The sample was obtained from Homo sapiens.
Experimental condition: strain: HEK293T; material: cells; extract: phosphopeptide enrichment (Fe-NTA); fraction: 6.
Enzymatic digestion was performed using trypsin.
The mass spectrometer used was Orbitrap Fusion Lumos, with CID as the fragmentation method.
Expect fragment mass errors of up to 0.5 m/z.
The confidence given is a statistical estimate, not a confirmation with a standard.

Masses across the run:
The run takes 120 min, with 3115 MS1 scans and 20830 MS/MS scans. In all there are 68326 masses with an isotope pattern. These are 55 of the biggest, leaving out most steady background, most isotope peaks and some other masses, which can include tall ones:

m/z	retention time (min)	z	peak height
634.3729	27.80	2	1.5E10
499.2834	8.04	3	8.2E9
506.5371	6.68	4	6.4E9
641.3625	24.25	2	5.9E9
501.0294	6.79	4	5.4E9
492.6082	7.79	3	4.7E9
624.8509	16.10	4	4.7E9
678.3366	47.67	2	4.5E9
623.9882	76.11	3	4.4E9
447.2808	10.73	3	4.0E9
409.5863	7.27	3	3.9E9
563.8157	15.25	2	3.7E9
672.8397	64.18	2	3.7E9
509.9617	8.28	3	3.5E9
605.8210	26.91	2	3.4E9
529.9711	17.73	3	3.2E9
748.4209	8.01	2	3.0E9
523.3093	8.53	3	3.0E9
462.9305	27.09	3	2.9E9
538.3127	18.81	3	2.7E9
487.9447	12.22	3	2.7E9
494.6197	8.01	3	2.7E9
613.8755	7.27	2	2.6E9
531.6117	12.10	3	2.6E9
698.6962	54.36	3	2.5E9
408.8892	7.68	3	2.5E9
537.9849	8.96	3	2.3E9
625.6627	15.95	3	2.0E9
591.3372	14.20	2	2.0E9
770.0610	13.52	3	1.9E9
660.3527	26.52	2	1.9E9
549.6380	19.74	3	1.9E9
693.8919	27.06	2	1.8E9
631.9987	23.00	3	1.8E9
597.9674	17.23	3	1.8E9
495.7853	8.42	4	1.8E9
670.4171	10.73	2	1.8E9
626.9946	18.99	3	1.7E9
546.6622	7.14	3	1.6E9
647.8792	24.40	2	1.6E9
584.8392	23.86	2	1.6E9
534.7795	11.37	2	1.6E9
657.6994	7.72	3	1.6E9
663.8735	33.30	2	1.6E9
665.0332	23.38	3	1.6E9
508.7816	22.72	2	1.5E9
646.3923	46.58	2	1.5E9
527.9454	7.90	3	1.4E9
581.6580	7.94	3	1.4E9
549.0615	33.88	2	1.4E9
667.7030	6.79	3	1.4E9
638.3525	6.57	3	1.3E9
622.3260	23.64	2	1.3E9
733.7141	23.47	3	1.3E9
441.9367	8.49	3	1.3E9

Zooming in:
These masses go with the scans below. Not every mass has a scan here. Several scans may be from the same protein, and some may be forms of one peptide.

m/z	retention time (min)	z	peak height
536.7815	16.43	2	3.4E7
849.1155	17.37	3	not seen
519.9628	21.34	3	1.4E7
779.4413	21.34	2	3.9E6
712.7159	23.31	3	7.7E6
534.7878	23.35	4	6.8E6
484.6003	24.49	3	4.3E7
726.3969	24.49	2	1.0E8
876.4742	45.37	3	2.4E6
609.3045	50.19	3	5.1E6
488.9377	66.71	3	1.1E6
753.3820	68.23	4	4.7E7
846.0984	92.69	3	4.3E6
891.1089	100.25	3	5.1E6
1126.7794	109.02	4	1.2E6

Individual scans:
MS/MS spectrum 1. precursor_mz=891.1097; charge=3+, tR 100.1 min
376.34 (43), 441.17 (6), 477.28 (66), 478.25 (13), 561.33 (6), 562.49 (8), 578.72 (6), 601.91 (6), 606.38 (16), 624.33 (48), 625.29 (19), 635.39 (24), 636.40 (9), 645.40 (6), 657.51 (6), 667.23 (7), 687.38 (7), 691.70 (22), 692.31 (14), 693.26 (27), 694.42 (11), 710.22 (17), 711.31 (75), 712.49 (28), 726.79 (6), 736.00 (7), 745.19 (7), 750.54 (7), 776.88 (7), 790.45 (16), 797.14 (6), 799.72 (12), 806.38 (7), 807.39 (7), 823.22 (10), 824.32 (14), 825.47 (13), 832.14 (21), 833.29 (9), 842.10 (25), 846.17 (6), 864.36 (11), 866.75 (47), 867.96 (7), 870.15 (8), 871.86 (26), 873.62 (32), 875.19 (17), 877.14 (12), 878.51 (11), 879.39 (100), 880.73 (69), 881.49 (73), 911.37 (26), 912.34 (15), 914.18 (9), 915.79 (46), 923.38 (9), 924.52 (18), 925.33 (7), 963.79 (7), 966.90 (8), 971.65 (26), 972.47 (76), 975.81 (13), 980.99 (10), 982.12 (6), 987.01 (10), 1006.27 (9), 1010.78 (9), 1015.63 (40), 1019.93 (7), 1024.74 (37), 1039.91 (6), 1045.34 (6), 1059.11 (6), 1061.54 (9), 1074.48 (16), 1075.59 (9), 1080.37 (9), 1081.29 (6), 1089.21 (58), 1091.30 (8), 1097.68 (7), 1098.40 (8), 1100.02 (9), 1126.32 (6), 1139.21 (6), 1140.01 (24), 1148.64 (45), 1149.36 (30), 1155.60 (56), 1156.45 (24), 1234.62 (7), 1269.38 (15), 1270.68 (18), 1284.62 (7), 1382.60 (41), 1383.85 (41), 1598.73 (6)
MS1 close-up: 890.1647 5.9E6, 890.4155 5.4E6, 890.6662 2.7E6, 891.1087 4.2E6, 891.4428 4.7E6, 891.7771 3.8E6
Peak labels: y_4 711.31; b_13++ 880.73; y_2 477.28; b_17-H2O++ 1089.21; y_3 624.33; b_18++ 1148.64; y_1 376.34; b_10 1382.60; b_16-H2O++ 1015.63; b_16++ 1024.74; y_13++ 873.62; y_4 isotope 712.49; b_13-H2O++ 871.86; y_6 911.37; b_9++ 635.39; b_10++ 691.70; b_13-H3PO4++ 832.14; y_3 isotope 625.29; b_14++ 924.52; b_4 710.22; y_3-H2O 606.38; y_7 1074.48; b_12-H2O++ 790.45; y_6 isotope 912.34; b_9 1269.38; y_5 824.32; y_2 isotope 478.25; b_15++ 980.99; y_7 isotope 1075.59; b_18-H3PO4++ 1100.02; y_5-H2O 806.38; b_12-H3PO4++ 750.54; b_10-H3PO4 1284.62; y_9++ 645.40; y_8++ 601.91
Rank 1: (tmt)-S(ph)AELSEDDLLSQYSLSFTK(tmt) (uncertain) or (tmt)-SAELS(ph)EDDLLSQYSLSFTK(tmt) (uncertain)
From: Exonuclease 1 (EXO1, Q9UQ84)

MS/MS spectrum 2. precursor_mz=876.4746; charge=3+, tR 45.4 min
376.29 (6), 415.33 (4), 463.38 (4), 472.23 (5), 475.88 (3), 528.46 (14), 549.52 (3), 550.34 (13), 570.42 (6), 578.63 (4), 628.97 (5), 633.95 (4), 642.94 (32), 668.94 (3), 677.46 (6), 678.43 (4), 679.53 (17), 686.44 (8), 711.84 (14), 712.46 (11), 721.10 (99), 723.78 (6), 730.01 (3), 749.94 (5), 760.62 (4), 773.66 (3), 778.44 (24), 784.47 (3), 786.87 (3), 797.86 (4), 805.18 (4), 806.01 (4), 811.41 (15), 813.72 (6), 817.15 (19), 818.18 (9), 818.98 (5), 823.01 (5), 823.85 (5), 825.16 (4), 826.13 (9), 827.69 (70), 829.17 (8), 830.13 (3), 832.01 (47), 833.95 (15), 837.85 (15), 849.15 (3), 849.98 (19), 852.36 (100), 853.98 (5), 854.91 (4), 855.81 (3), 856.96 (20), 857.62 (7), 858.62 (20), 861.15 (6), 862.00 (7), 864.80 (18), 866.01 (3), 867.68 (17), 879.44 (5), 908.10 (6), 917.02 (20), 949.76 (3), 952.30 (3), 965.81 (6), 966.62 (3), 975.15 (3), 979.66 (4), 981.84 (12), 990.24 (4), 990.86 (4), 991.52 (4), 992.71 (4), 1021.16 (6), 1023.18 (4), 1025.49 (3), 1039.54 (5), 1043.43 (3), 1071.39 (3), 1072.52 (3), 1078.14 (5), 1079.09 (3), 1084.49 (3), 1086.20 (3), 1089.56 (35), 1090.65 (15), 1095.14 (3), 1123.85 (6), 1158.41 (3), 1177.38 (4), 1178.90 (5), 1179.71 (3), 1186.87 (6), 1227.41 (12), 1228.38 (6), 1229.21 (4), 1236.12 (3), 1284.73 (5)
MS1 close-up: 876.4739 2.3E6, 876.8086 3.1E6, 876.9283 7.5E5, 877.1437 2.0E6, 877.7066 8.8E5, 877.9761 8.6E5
Peak labels: b_9-H2O++ 721.10; b_7++ 642.94; y_5 or b_10++ 778.44; y_4 679.53; b_3-H2O 811.41; b_5++ 528.46; y_3 550.34; b_11-H2O++ 826.13; y_1 376.29; b_2 472.23; b_7 1284.73; y_2 463.38; y_7 1072.52
Rank 1: (tmt)-LEK(tmt)PETQSSPIT(ph)VQ(deam)SSK(tmt) (favoured)
From: Integrator complex subunit 12 (INTS12, Q96CB8), if the peptide is right

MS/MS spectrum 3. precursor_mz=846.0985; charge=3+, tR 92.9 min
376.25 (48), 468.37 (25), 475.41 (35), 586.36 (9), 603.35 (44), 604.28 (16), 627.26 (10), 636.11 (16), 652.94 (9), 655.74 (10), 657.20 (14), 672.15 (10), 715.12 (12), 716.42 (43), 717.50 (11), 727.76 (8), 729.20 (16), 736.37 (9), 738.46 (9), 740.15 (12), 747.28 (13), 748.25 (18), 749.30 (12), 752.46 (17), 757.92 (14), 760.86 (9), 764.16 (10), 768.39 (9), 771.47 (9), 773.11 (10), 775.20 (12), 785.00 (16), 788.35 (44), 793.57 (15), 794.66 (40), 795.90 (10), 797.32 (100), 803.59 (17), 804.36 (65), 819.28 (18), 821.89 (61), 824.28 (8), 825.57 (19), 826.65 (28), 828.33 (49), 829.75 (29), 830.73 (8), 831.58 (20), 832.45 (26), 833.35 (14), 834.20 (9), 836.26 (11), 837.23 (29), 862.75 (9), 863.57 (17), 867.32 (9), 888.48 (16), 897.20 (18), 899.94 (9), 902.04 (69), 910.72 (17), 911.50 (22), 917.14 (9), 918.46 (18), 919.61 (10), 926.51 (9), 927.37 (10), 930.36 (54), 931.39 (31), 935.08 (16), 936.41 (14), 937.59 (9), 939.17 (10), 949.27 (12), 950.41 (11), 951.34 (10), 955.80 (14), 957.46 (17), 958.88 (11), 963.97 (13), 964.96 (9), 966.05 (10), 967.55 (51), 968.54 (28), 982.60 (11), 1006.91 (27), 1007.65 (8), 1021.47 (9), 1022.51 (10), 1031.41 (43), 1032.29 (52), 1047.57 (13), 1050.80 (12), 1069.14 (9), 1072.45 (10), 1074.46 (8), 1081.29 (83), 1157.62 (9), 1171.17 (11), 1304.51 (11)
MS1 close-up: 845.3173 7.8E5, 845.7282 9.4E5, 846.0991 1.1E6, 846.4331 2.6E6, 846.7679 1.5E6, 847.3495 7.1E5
Peak labels: b_16++ 1081.29; y_13++ 902.04; y_11++ 804.36; b_6 930.36; b_16-H3PO4++ 1032.29; b_14++ 967.55; b_12-H2O++ 828.33; y_1 376.25; y_3 603.35; b_12-H3PO4++ 788.35; b_15++ 1031.41; y_4 716.42; y_2 475.41; b_6 isotope 931.39; b_6-H3PO4 832.45; b_14-H3PO4++ 918.46; y_5 863.57; y_3 isotope 604.28; b_6-H3PO4 isotope 833.35; y_7-H2O 1047.57; b_15-H3PO4++ 982.60; y_4 isotope 717.50; y_3-NH3 586.36; b_10++ 736.37
Rank 1: (tmt)-HSLS(ph)PVPWEEDSFLQVK(tmt) (favoured) or (tmt)-HS(ph)LSPVPWEEDSFLQVK(tmt) (outside chance) or (tmt)-HSLSPVPWEEDS(ph)FLQVK(tmt) (outside chance)
From: Zinc finger and SCAN domain-containing protein 22 (ZSCAN22, P10073)

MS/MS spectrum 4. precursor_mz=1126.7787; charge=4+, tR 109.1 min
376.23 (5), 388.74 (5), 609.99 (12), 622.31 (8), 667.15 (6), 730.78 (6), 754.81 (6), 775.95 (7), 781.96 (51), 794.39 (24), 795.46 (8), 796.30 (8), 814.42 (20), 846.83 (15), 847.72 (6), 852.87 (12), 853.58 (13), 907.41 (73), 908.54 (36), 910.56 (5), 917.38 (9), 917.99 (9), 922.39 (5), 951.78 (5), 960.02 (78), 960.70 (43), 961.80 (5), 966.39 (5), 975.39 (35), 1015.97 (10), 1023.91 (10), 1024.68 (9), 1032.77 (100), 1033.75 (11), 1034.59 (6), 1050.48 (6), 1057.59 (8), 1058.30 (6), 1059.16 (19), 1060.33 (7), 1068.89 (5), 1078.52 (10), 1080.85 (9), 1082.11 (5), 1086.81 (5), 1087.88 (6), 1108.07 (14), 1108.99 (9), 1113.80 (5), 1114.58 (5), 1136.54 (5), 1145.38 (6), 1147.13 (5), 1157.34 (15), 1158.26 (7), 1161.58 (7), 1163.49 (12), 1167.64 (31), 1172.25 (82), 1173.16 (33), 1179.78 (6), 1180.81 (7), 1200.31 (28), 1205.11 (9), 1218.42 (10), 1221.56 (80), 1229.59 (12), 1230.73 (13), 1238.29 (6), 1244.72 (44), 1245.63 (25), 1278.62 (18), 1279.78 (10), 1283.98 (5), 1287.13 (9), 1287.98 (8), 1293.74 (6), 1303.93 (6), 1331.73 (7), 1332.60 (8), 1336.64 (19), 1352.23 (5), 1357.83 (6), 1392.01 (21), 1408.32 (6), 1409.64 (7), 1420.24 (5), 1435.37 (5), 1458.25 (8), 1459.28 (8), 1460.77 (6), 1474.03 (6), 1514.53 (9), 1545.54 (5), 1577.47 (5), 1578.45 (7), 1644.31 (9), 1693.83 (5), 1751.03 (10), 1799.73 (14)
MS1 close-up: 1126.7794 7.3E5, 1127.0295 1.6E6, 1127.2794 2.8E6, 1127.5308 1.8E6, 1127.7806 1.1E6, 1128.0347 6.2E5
Peak labels: b_16++ 1032.77; y_18-H3PO4++ or y_17++ 1172.25; y_18++ 1221.56; y_14++ 960.02; b_6 907.41; y_18-H3PO4+++ or y_17+++ 781.96; b_20-H3PO4++ 1244.72; b_6 isotope 908.54; b_15++ 975.39; y_27+++ 1167.64; b_5 794.39; y_18+++ 814.42; y_16-H3PO4++ 1059.16; y_19++ 1278.62; y_12++ or y_19-H2O+++ 846.83; y_16++ 1108.07; y_28++ 1799.73; y_17-H2O++ 1163.49; b_9++ 609.99; b_13++ or y_19+++ 852.87; y_27++ 1751.03; y_20-H3PO4++ 1287.13; b_17++ 1080.85; b_14++ 917.38; y_22++ 1458.25; y_3 622.31; b_10 isotope 1332.60; b_10 1331.73; b_11 1460.77; b_22-H3PO4++ 1357.83; y_5 922.39; y_1 376.23; b_23++ 1435.37
Rank 1: (tmt)-LHNSIIPDVLEEDEDDPES(ph)EPEGQDIDELYHFVK(tmt) (secure)
From: E3 ubiquitin-protein ligase SHPRH (SHPRH, Q149N8)

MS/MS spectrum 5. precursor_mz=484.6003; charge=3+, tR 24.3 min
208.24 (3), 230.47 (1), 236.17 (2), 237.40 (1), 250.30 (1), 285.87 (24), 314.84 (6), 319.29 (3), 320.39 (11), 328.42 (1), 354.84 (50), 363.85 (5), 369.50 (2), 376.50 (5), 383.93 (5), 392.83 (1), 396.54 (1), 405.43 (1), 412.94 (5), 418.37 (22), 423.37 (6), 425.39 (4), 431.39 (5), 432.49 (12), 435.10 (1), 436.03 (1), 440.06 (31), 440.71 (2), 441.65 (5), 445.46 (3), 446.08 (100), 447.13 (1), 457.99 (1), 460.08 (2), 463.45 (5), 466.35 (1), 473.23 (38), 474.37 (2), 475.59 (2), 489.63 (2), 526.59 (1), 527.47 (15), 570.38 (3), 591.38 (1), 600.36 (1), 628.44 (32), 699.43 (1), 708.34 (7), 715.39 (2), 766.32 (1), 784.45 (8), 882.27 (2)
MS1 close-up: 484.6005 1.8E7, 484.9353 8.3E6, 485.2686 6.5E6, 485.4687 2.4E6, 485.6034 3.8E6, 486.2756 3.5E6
Peak labels: y_2 473.23; b_4 628.44; y_3++ 285.87; b_3 527.47; y_4-H3PO4++ 320.39; b_6-H3PO4 784.45; b_4++ 314.84; y_5++ 412.94; y_5-H3PO4++ 363.85; y_6++ 463.45; y_1 376.50; y_3 570.38; y_2 isotope 474.37
Rank 1: (tmt)-SPITSS(ph)PPK(tmt) (secure)
From: Protein lin-52 homolog (LIN52, Q52LA3)

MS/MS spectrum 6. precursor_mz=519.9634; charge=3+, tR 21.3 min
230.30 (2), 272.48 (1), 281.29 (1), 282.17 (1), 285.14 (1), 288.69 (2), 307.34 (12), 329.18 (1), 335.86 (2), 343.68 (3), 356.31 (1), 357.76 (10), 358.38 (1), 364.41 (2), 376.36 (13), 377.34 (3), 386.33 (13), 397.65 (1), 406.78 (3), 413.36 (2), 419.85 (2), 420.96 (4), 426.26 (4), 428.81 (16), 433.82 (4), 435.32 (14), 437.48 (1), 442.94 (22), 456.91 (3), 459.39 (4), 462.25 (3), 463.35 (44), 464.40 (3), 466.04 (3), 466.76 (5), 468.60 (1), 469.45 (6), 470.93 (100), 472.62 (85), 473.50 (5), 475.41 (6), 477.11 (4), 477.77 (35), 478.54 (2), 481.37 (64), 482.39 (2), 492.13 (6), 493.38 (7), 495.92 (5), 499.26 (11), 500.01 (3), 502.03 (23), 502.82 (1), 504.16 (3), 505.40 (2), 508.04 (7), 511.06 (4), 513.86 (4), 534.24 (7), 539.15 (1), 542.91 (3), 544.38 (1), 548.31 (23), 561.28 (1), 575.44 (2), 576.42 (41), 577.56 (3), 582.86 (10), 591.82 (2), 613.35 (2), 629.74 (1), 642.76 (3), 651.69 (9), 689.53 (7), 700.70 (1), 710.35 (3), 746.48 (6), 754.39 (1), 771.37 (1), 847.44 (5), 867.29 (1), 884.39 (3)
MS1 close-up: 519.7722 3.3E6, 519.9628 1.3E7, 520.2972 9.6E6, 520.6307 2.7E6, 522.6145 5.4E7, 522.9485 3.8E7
Peak labels: y_2 463.35; y_3 576.42; b_8++ 548.31; b_7-H3PO4++ 442.94; b_6++ 435.32; y_1 376.36; b_1 386.33; b_4-H3PO4++ 307.34; b_9-H2O++ 582.86; b_5-H3PO4++ 357.76; y_4 689.53; y_5 746.48; y_3 isotope 577.56; b_9-H3PO4++ 542.91; b_5++ 406.78; y_1 isotope 377.34; y_2 isotope 464.40; b_9++ 591.82
Rank 1: (tmt)-RGTS(ph)TGIISK(tmt) (probable)
From: Serine/threonine-protein kinase MARK1 (MARK1, Q9P0L2)

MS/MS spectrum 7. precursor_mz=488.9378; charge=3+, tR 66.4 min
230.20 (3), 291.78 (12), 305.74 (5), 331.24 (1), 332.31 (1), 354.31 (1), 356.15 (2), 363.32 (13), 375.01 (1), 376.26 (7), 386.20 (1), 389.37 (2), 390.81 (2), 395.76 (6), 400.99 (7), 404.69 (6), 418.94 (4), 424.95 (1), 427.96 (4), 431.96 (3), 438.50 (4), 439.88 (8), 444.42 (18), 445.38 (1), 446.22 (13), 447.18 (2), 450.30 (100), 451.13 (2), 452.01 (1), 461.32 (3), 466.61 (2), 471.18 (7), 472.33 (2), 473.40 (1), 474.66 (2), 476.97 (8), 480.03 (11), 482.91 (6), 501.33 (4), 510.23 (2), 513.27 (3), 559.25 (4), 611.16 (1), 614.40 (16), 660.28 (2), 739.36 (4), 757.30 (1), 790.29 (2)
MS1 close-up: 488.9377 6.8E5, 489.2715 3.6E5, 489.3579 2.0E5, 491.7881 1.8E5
Peak labels: b_2 444.42; y_4 446.22; b_6-H3PO4++ 404.69; y_8++ 427.96; b_7-H3PO4++ 461.32; b_3-H3PO4 513.27; y_4 isotope 447.18; y_3 389.37; b_2 isotope 445.38
Rank 1: (tmt)-TIS(ph)PPTLGTLR (secure)
From: Exonuclease 1 (EXO1, Q9UQ84)

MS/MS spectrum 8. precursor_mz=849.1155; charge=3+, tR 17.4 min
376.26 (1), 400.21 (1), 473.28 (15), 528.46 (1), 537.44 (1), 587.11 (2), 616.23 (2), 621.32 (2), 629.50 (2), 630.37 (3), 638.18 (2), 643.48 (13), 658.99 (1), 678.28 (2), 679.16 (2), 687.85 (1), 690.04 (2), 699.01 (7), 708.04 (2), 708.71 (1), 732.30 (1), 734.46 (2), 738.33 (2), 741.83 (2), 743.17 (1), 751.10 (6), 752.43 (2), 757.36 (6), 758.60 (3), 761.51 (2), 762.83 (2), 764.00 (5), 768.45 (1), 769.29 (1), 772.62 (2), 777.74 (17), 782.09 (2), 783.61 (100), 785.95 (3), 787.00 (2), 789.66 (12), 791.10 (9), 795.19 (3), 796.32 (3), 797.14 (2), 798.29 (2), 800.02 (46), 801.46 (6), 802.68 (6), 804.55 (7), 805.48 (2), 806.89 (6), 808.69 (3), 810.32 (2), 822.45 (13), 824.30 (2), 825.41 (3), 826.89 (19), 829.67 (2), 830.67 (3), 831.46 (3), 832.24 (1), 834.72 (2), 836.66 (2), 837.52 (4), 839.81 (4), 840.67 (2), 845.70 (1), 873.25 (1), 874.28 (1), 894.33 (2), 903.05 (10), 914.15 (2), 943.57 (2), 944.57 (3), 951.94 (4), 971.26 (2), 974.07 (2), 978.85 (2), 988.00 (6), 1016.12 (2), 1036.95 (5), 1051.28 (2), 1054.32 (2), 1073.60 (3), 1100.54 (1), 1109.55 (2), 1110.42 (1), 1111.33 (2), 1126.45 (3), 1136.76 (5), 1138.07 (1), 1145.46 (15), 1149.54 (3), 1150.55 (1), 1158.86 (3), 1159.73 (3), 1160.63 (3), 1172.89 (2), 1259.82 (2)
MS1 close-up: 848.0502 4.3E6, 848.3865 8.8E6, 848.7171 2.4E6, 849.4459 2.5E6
Peak labels: y_2 473.28; b_4 643.48; y_12-H3PO4++ 903.05; y_8++ 699.01; b_14-H3PO4++ 988.00; b_5 757.36; b_12++ 801.46; y_12++ 951.94; b_8 1149.54; y_3 830.67; y_4 944.57; b_12-H3PO4++ 752.43; y_7 1259.82; b_8 isotope 1150.55
Rank 1: (tmt)-GIQDNS(ph)PQHSVENK(tmt)PK(tmt) (secure)
From: Coiled-coil domain-containing protein 138 (CCDC138, Q96M89)

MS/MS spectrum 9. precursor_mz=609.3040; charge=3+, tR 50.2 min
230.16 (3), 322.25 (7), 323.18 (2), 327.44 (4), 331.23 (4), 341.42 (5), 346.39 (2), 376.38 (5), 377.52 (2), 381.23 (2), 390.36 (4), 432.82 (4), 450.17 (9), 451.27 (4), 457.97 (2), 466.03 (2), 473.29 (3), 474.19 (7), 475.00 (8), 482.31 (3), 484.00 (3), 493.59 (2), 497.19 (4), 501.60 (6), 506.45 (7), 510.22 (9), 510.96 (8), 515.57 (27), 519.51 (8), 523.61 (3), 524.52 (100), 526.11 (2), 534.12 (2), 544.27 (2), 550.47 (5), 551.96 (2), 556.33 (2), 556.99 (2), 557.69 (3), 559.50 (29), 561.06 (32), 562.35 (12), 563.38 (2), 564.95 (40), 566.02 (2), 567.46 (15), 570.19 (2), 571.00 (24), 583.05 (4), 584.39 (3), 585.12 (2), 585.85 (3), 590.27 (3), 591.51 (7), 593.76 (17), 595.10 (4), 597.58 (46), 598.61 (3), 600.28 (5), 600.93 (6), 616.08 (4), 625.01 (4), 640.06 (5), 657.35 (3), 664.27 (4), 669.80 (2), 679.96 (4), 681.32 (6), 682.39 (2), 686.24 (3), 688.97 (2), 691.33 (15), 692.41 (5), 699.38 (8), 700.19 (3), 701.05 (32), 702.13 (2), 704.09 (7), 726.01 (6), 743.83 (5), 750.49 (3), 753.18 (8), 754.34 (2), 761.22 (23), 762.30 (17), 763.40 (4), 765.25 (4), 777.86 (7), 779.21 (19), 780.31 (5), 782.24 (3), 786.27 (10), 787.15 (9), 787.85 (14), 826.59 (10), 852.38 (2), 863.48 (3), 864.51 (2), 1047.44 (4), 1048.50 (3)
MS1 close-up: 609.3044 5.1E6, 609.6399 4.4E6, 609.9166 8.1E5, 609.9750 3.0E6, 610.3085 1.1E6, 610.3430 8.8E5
Peak labels: y_9++ 524.52; b_5-H2O 761.22; b_5 779.21; y_5 691.33; b_13++ 826.59; y_3 450.17; b_12++ 753.18; y_13-H3PO4++ 699.38; b_9-H3PO4++ 519.51; y_2 322.25; b_5-H3PO4 681.32; b_5 isotope 780.31; b_3 595.10; b_1 331.23; b_3-H3PO4 497.19; y_9 1047.44; y_7 863.48; y_9 isotope 1048.50; b_5-H3PO4 isotope 682.39; y_7 isotope 864.51
Rank 1: (tmt)-TPS(ph)PSPSTALQQFR (probable) or (tmt)-TPSPS(ph)PSTALQQFR (outside chance)
From: Exonuclease 1 (EXO1, Q9UQ84)

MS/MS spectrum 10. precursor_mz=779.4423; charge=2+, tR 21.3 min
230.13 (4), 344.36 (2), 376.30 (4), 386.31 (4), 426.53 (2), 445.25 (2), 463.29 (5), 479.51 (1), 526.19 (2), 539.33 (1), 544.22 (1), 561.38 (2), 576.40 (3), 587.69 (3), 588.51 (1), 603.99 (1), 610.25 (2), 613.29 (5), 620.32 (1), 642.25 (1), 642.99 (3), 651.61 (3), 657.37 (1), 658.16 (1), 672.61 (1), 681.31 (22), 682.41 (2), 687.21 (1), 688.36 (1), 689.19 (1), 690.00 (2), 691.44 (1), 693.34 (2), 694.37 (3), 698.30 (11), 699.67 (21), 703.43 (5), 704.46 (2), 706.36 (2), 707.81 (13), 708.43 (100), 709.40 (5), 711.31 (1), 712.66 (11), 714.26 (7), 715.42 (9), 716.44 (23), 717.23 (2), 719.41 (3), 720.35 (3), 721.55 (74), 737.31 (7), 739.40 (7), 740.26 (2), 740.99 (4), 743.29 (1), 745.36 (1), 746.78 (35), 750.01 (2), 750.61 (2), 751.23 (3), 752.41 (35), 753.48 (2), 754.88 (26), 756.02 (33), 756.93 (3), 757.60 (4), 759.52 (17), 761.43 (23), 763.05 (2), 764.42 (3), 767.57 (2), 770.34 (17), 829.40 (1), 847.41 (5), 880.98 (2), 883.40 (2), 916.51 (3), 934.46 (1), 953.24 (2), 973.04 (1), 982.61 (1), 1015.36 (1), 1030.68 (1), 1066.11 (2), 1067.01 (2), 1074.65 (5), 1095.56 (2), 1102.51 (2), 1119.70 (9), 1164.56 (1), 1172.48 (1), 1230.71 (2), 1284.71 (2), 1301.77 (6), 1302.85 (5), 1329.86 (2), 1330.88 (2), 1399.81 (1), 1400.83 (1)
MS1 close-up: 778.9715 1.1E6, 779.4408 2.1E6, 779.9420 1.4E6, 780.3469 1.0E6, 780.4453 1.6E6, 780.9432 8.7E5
The same neutral mass as scan 6, at another charge and at about the same time. Shared peaks include that scan's b_1, y_1, y_2, y_3 and y_5.
Peak labels: y_5 746.78; precursor-H2O++ 770.34; b_5-H3PO4 714.26; b_4-H3PO4 613.29; y_6 847.41; y_2 463.29; y_9-H3PO4 1074.65; b_1 386.31; y_1 376.30; y_3 576.40; b_4-NH3 694.37; y_7-H3PO4 916.51; b_4-H2O 693.34; y_2-H2O 445.25
Rank 1: (tmt)-RGTS(ph)TGIISK(tmt) (favoured) or (tmt)-RGT(ph)STGIISK(tmt) (outside chance)
From: Serine/threonine-protein kinase MARK1 (MARK1, Q9P0L2)

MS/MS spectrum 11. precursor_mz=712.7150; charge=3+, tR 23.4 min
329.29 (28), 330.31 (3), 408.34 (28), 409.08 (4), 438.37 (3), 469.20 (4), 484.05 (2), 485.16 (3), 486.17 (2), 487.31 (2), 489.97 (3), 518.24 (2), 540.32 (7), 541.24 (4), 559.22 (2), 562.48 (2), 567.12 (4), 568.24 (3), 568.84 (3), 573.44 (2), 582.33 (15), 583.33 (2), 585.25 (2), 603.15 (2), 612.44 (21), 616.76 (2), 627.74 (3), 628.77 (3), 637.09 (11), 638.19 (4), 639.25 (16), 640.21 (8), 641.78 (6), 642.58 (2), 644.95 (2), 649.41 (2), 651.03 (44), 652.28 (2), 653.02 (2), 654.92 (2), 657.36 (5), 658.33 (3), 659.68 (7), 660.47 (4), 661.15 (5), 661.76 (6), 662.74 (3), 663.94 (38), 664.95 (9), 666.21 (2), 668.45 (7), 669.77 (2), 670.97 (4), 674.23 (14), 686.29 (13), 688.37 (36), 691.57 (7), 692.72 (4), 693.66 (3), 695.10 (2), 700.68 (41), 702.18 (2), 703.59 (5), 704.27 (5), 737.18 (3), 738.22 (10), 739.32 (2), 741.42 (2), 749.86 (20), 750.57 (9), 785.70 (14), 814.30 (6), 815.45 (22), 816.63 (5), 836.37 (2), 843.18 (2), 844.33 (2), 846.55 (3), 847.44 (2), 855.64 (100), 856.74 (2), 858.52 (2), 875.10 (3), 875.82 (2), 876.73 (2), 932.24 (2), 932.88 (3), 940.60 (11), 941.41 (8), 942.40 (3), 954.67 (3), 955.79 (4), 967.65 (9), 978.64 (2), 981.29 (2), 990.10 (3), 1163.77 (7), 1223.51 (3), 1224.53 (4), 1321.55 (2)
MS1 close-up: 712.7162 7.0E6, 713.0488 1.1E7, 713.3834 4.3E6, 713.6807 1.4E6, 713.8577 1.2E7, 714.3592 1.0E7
Peak labels: b_12-H3PO4++ 855.64; b_7++ 651.03; b_2 or b_8++ 700.68; b_3++ 408.34; y_3 329.29; b_3 815.45; y_12-H3PO4++ 612.44; b_9++ 749.86; b_6++ 582.33; b_10++ 785.70; y_6-H3PO4 540.32; b_6 1163.77; b_3 isotope 816.63; y_5-H3PO4 469.20; b_14-H3PO4++ 932.88; y_9-H3PO4++ 438.37; y_9++ 487.31
Rank 1: (tmt)-K(tmt)LDYGQHVVAGT(ph)PGR (secure)
From: Eukaryotic initiation factor 4A-III (EIF4A3, P38919)

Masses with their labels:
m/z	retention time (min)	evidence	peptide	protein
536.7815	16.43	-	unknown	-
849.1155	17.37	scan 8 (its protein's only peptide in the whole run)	(tmt)-GIQDNS(ph)PQHSVENK(tmt)PK(tmt)	CCDC138 (rests on one peptide)
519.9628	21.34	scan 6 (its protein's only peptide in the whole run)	(tmt)-RGTS(ph)TGIISK(tmt)	MARK1 (rests on one peptide)
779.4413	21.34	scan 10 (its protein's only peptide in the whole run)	(tmt)-RGTS(ph)TGIISK(tmt) (site uncertain)	MARK1 (rests on one peptide)
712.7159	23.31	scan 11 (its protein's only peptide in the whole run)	(tmt)-K(tmt)LDYGQHVVAGT(ph)PGR	EIF4A3 (rests on one peptide)
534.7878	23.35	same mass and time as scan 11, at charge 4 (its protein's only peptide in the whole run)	(tmt)-K(tmt)LDYGQHVVAGT(ph)PGR	EIF4A3 (rests on one peptide)
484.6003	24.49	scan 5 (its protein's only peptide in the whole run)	(tmt)-SPITSS(ph)PPK(tmt)	LIN52 (rests on one peptide)
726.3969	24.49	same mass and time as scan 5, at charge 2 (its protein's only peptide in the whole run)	(tmt)-SPITSS(ph)PPK(tmt)	LIN52 (rests on one peptide)
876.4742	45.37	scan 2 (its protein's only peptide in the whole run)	(tmt)-LEK(tmt)PETQSSPIT(ph)VQ(deam)SSK(tmt) (uncertain)	INTS12, if the peptide is right (rests on one peptide)
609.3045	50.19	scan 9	(tmt)-TPS(ph)PSPSTALQQFR (site uncertain)	EXO1
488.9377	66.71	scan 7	(tmt)-TIS(ph)PPTLGTLR	EXO1
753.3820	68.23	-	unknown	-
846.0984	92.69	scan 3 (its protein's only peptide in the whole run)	(tmt)-HSLS(ph)PVPWEEDSFLQVK(tmt) (site uncertain)	ZSCAN22 (rests on one peptide)
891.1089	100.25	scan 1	(tmt)-S(ph)AELSEDDLLSQYSLSFTK(tmt) (site uncertain)	EXO1
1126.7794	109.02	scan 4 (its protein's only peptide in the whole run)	(tmt)-LHNSIIPDVLEEDEDDPES(ph)EPEGQDIDELYHFVK(tmt)	SHPRH (rests on one peptide)

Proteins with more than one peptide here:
- Scans 1, 7 and 9: 3 peptides of Exonuclease 1 (EXO1, Q9UQ84). These scans cover residues 422-440, 596-606 and 621-634 of its 846 residues.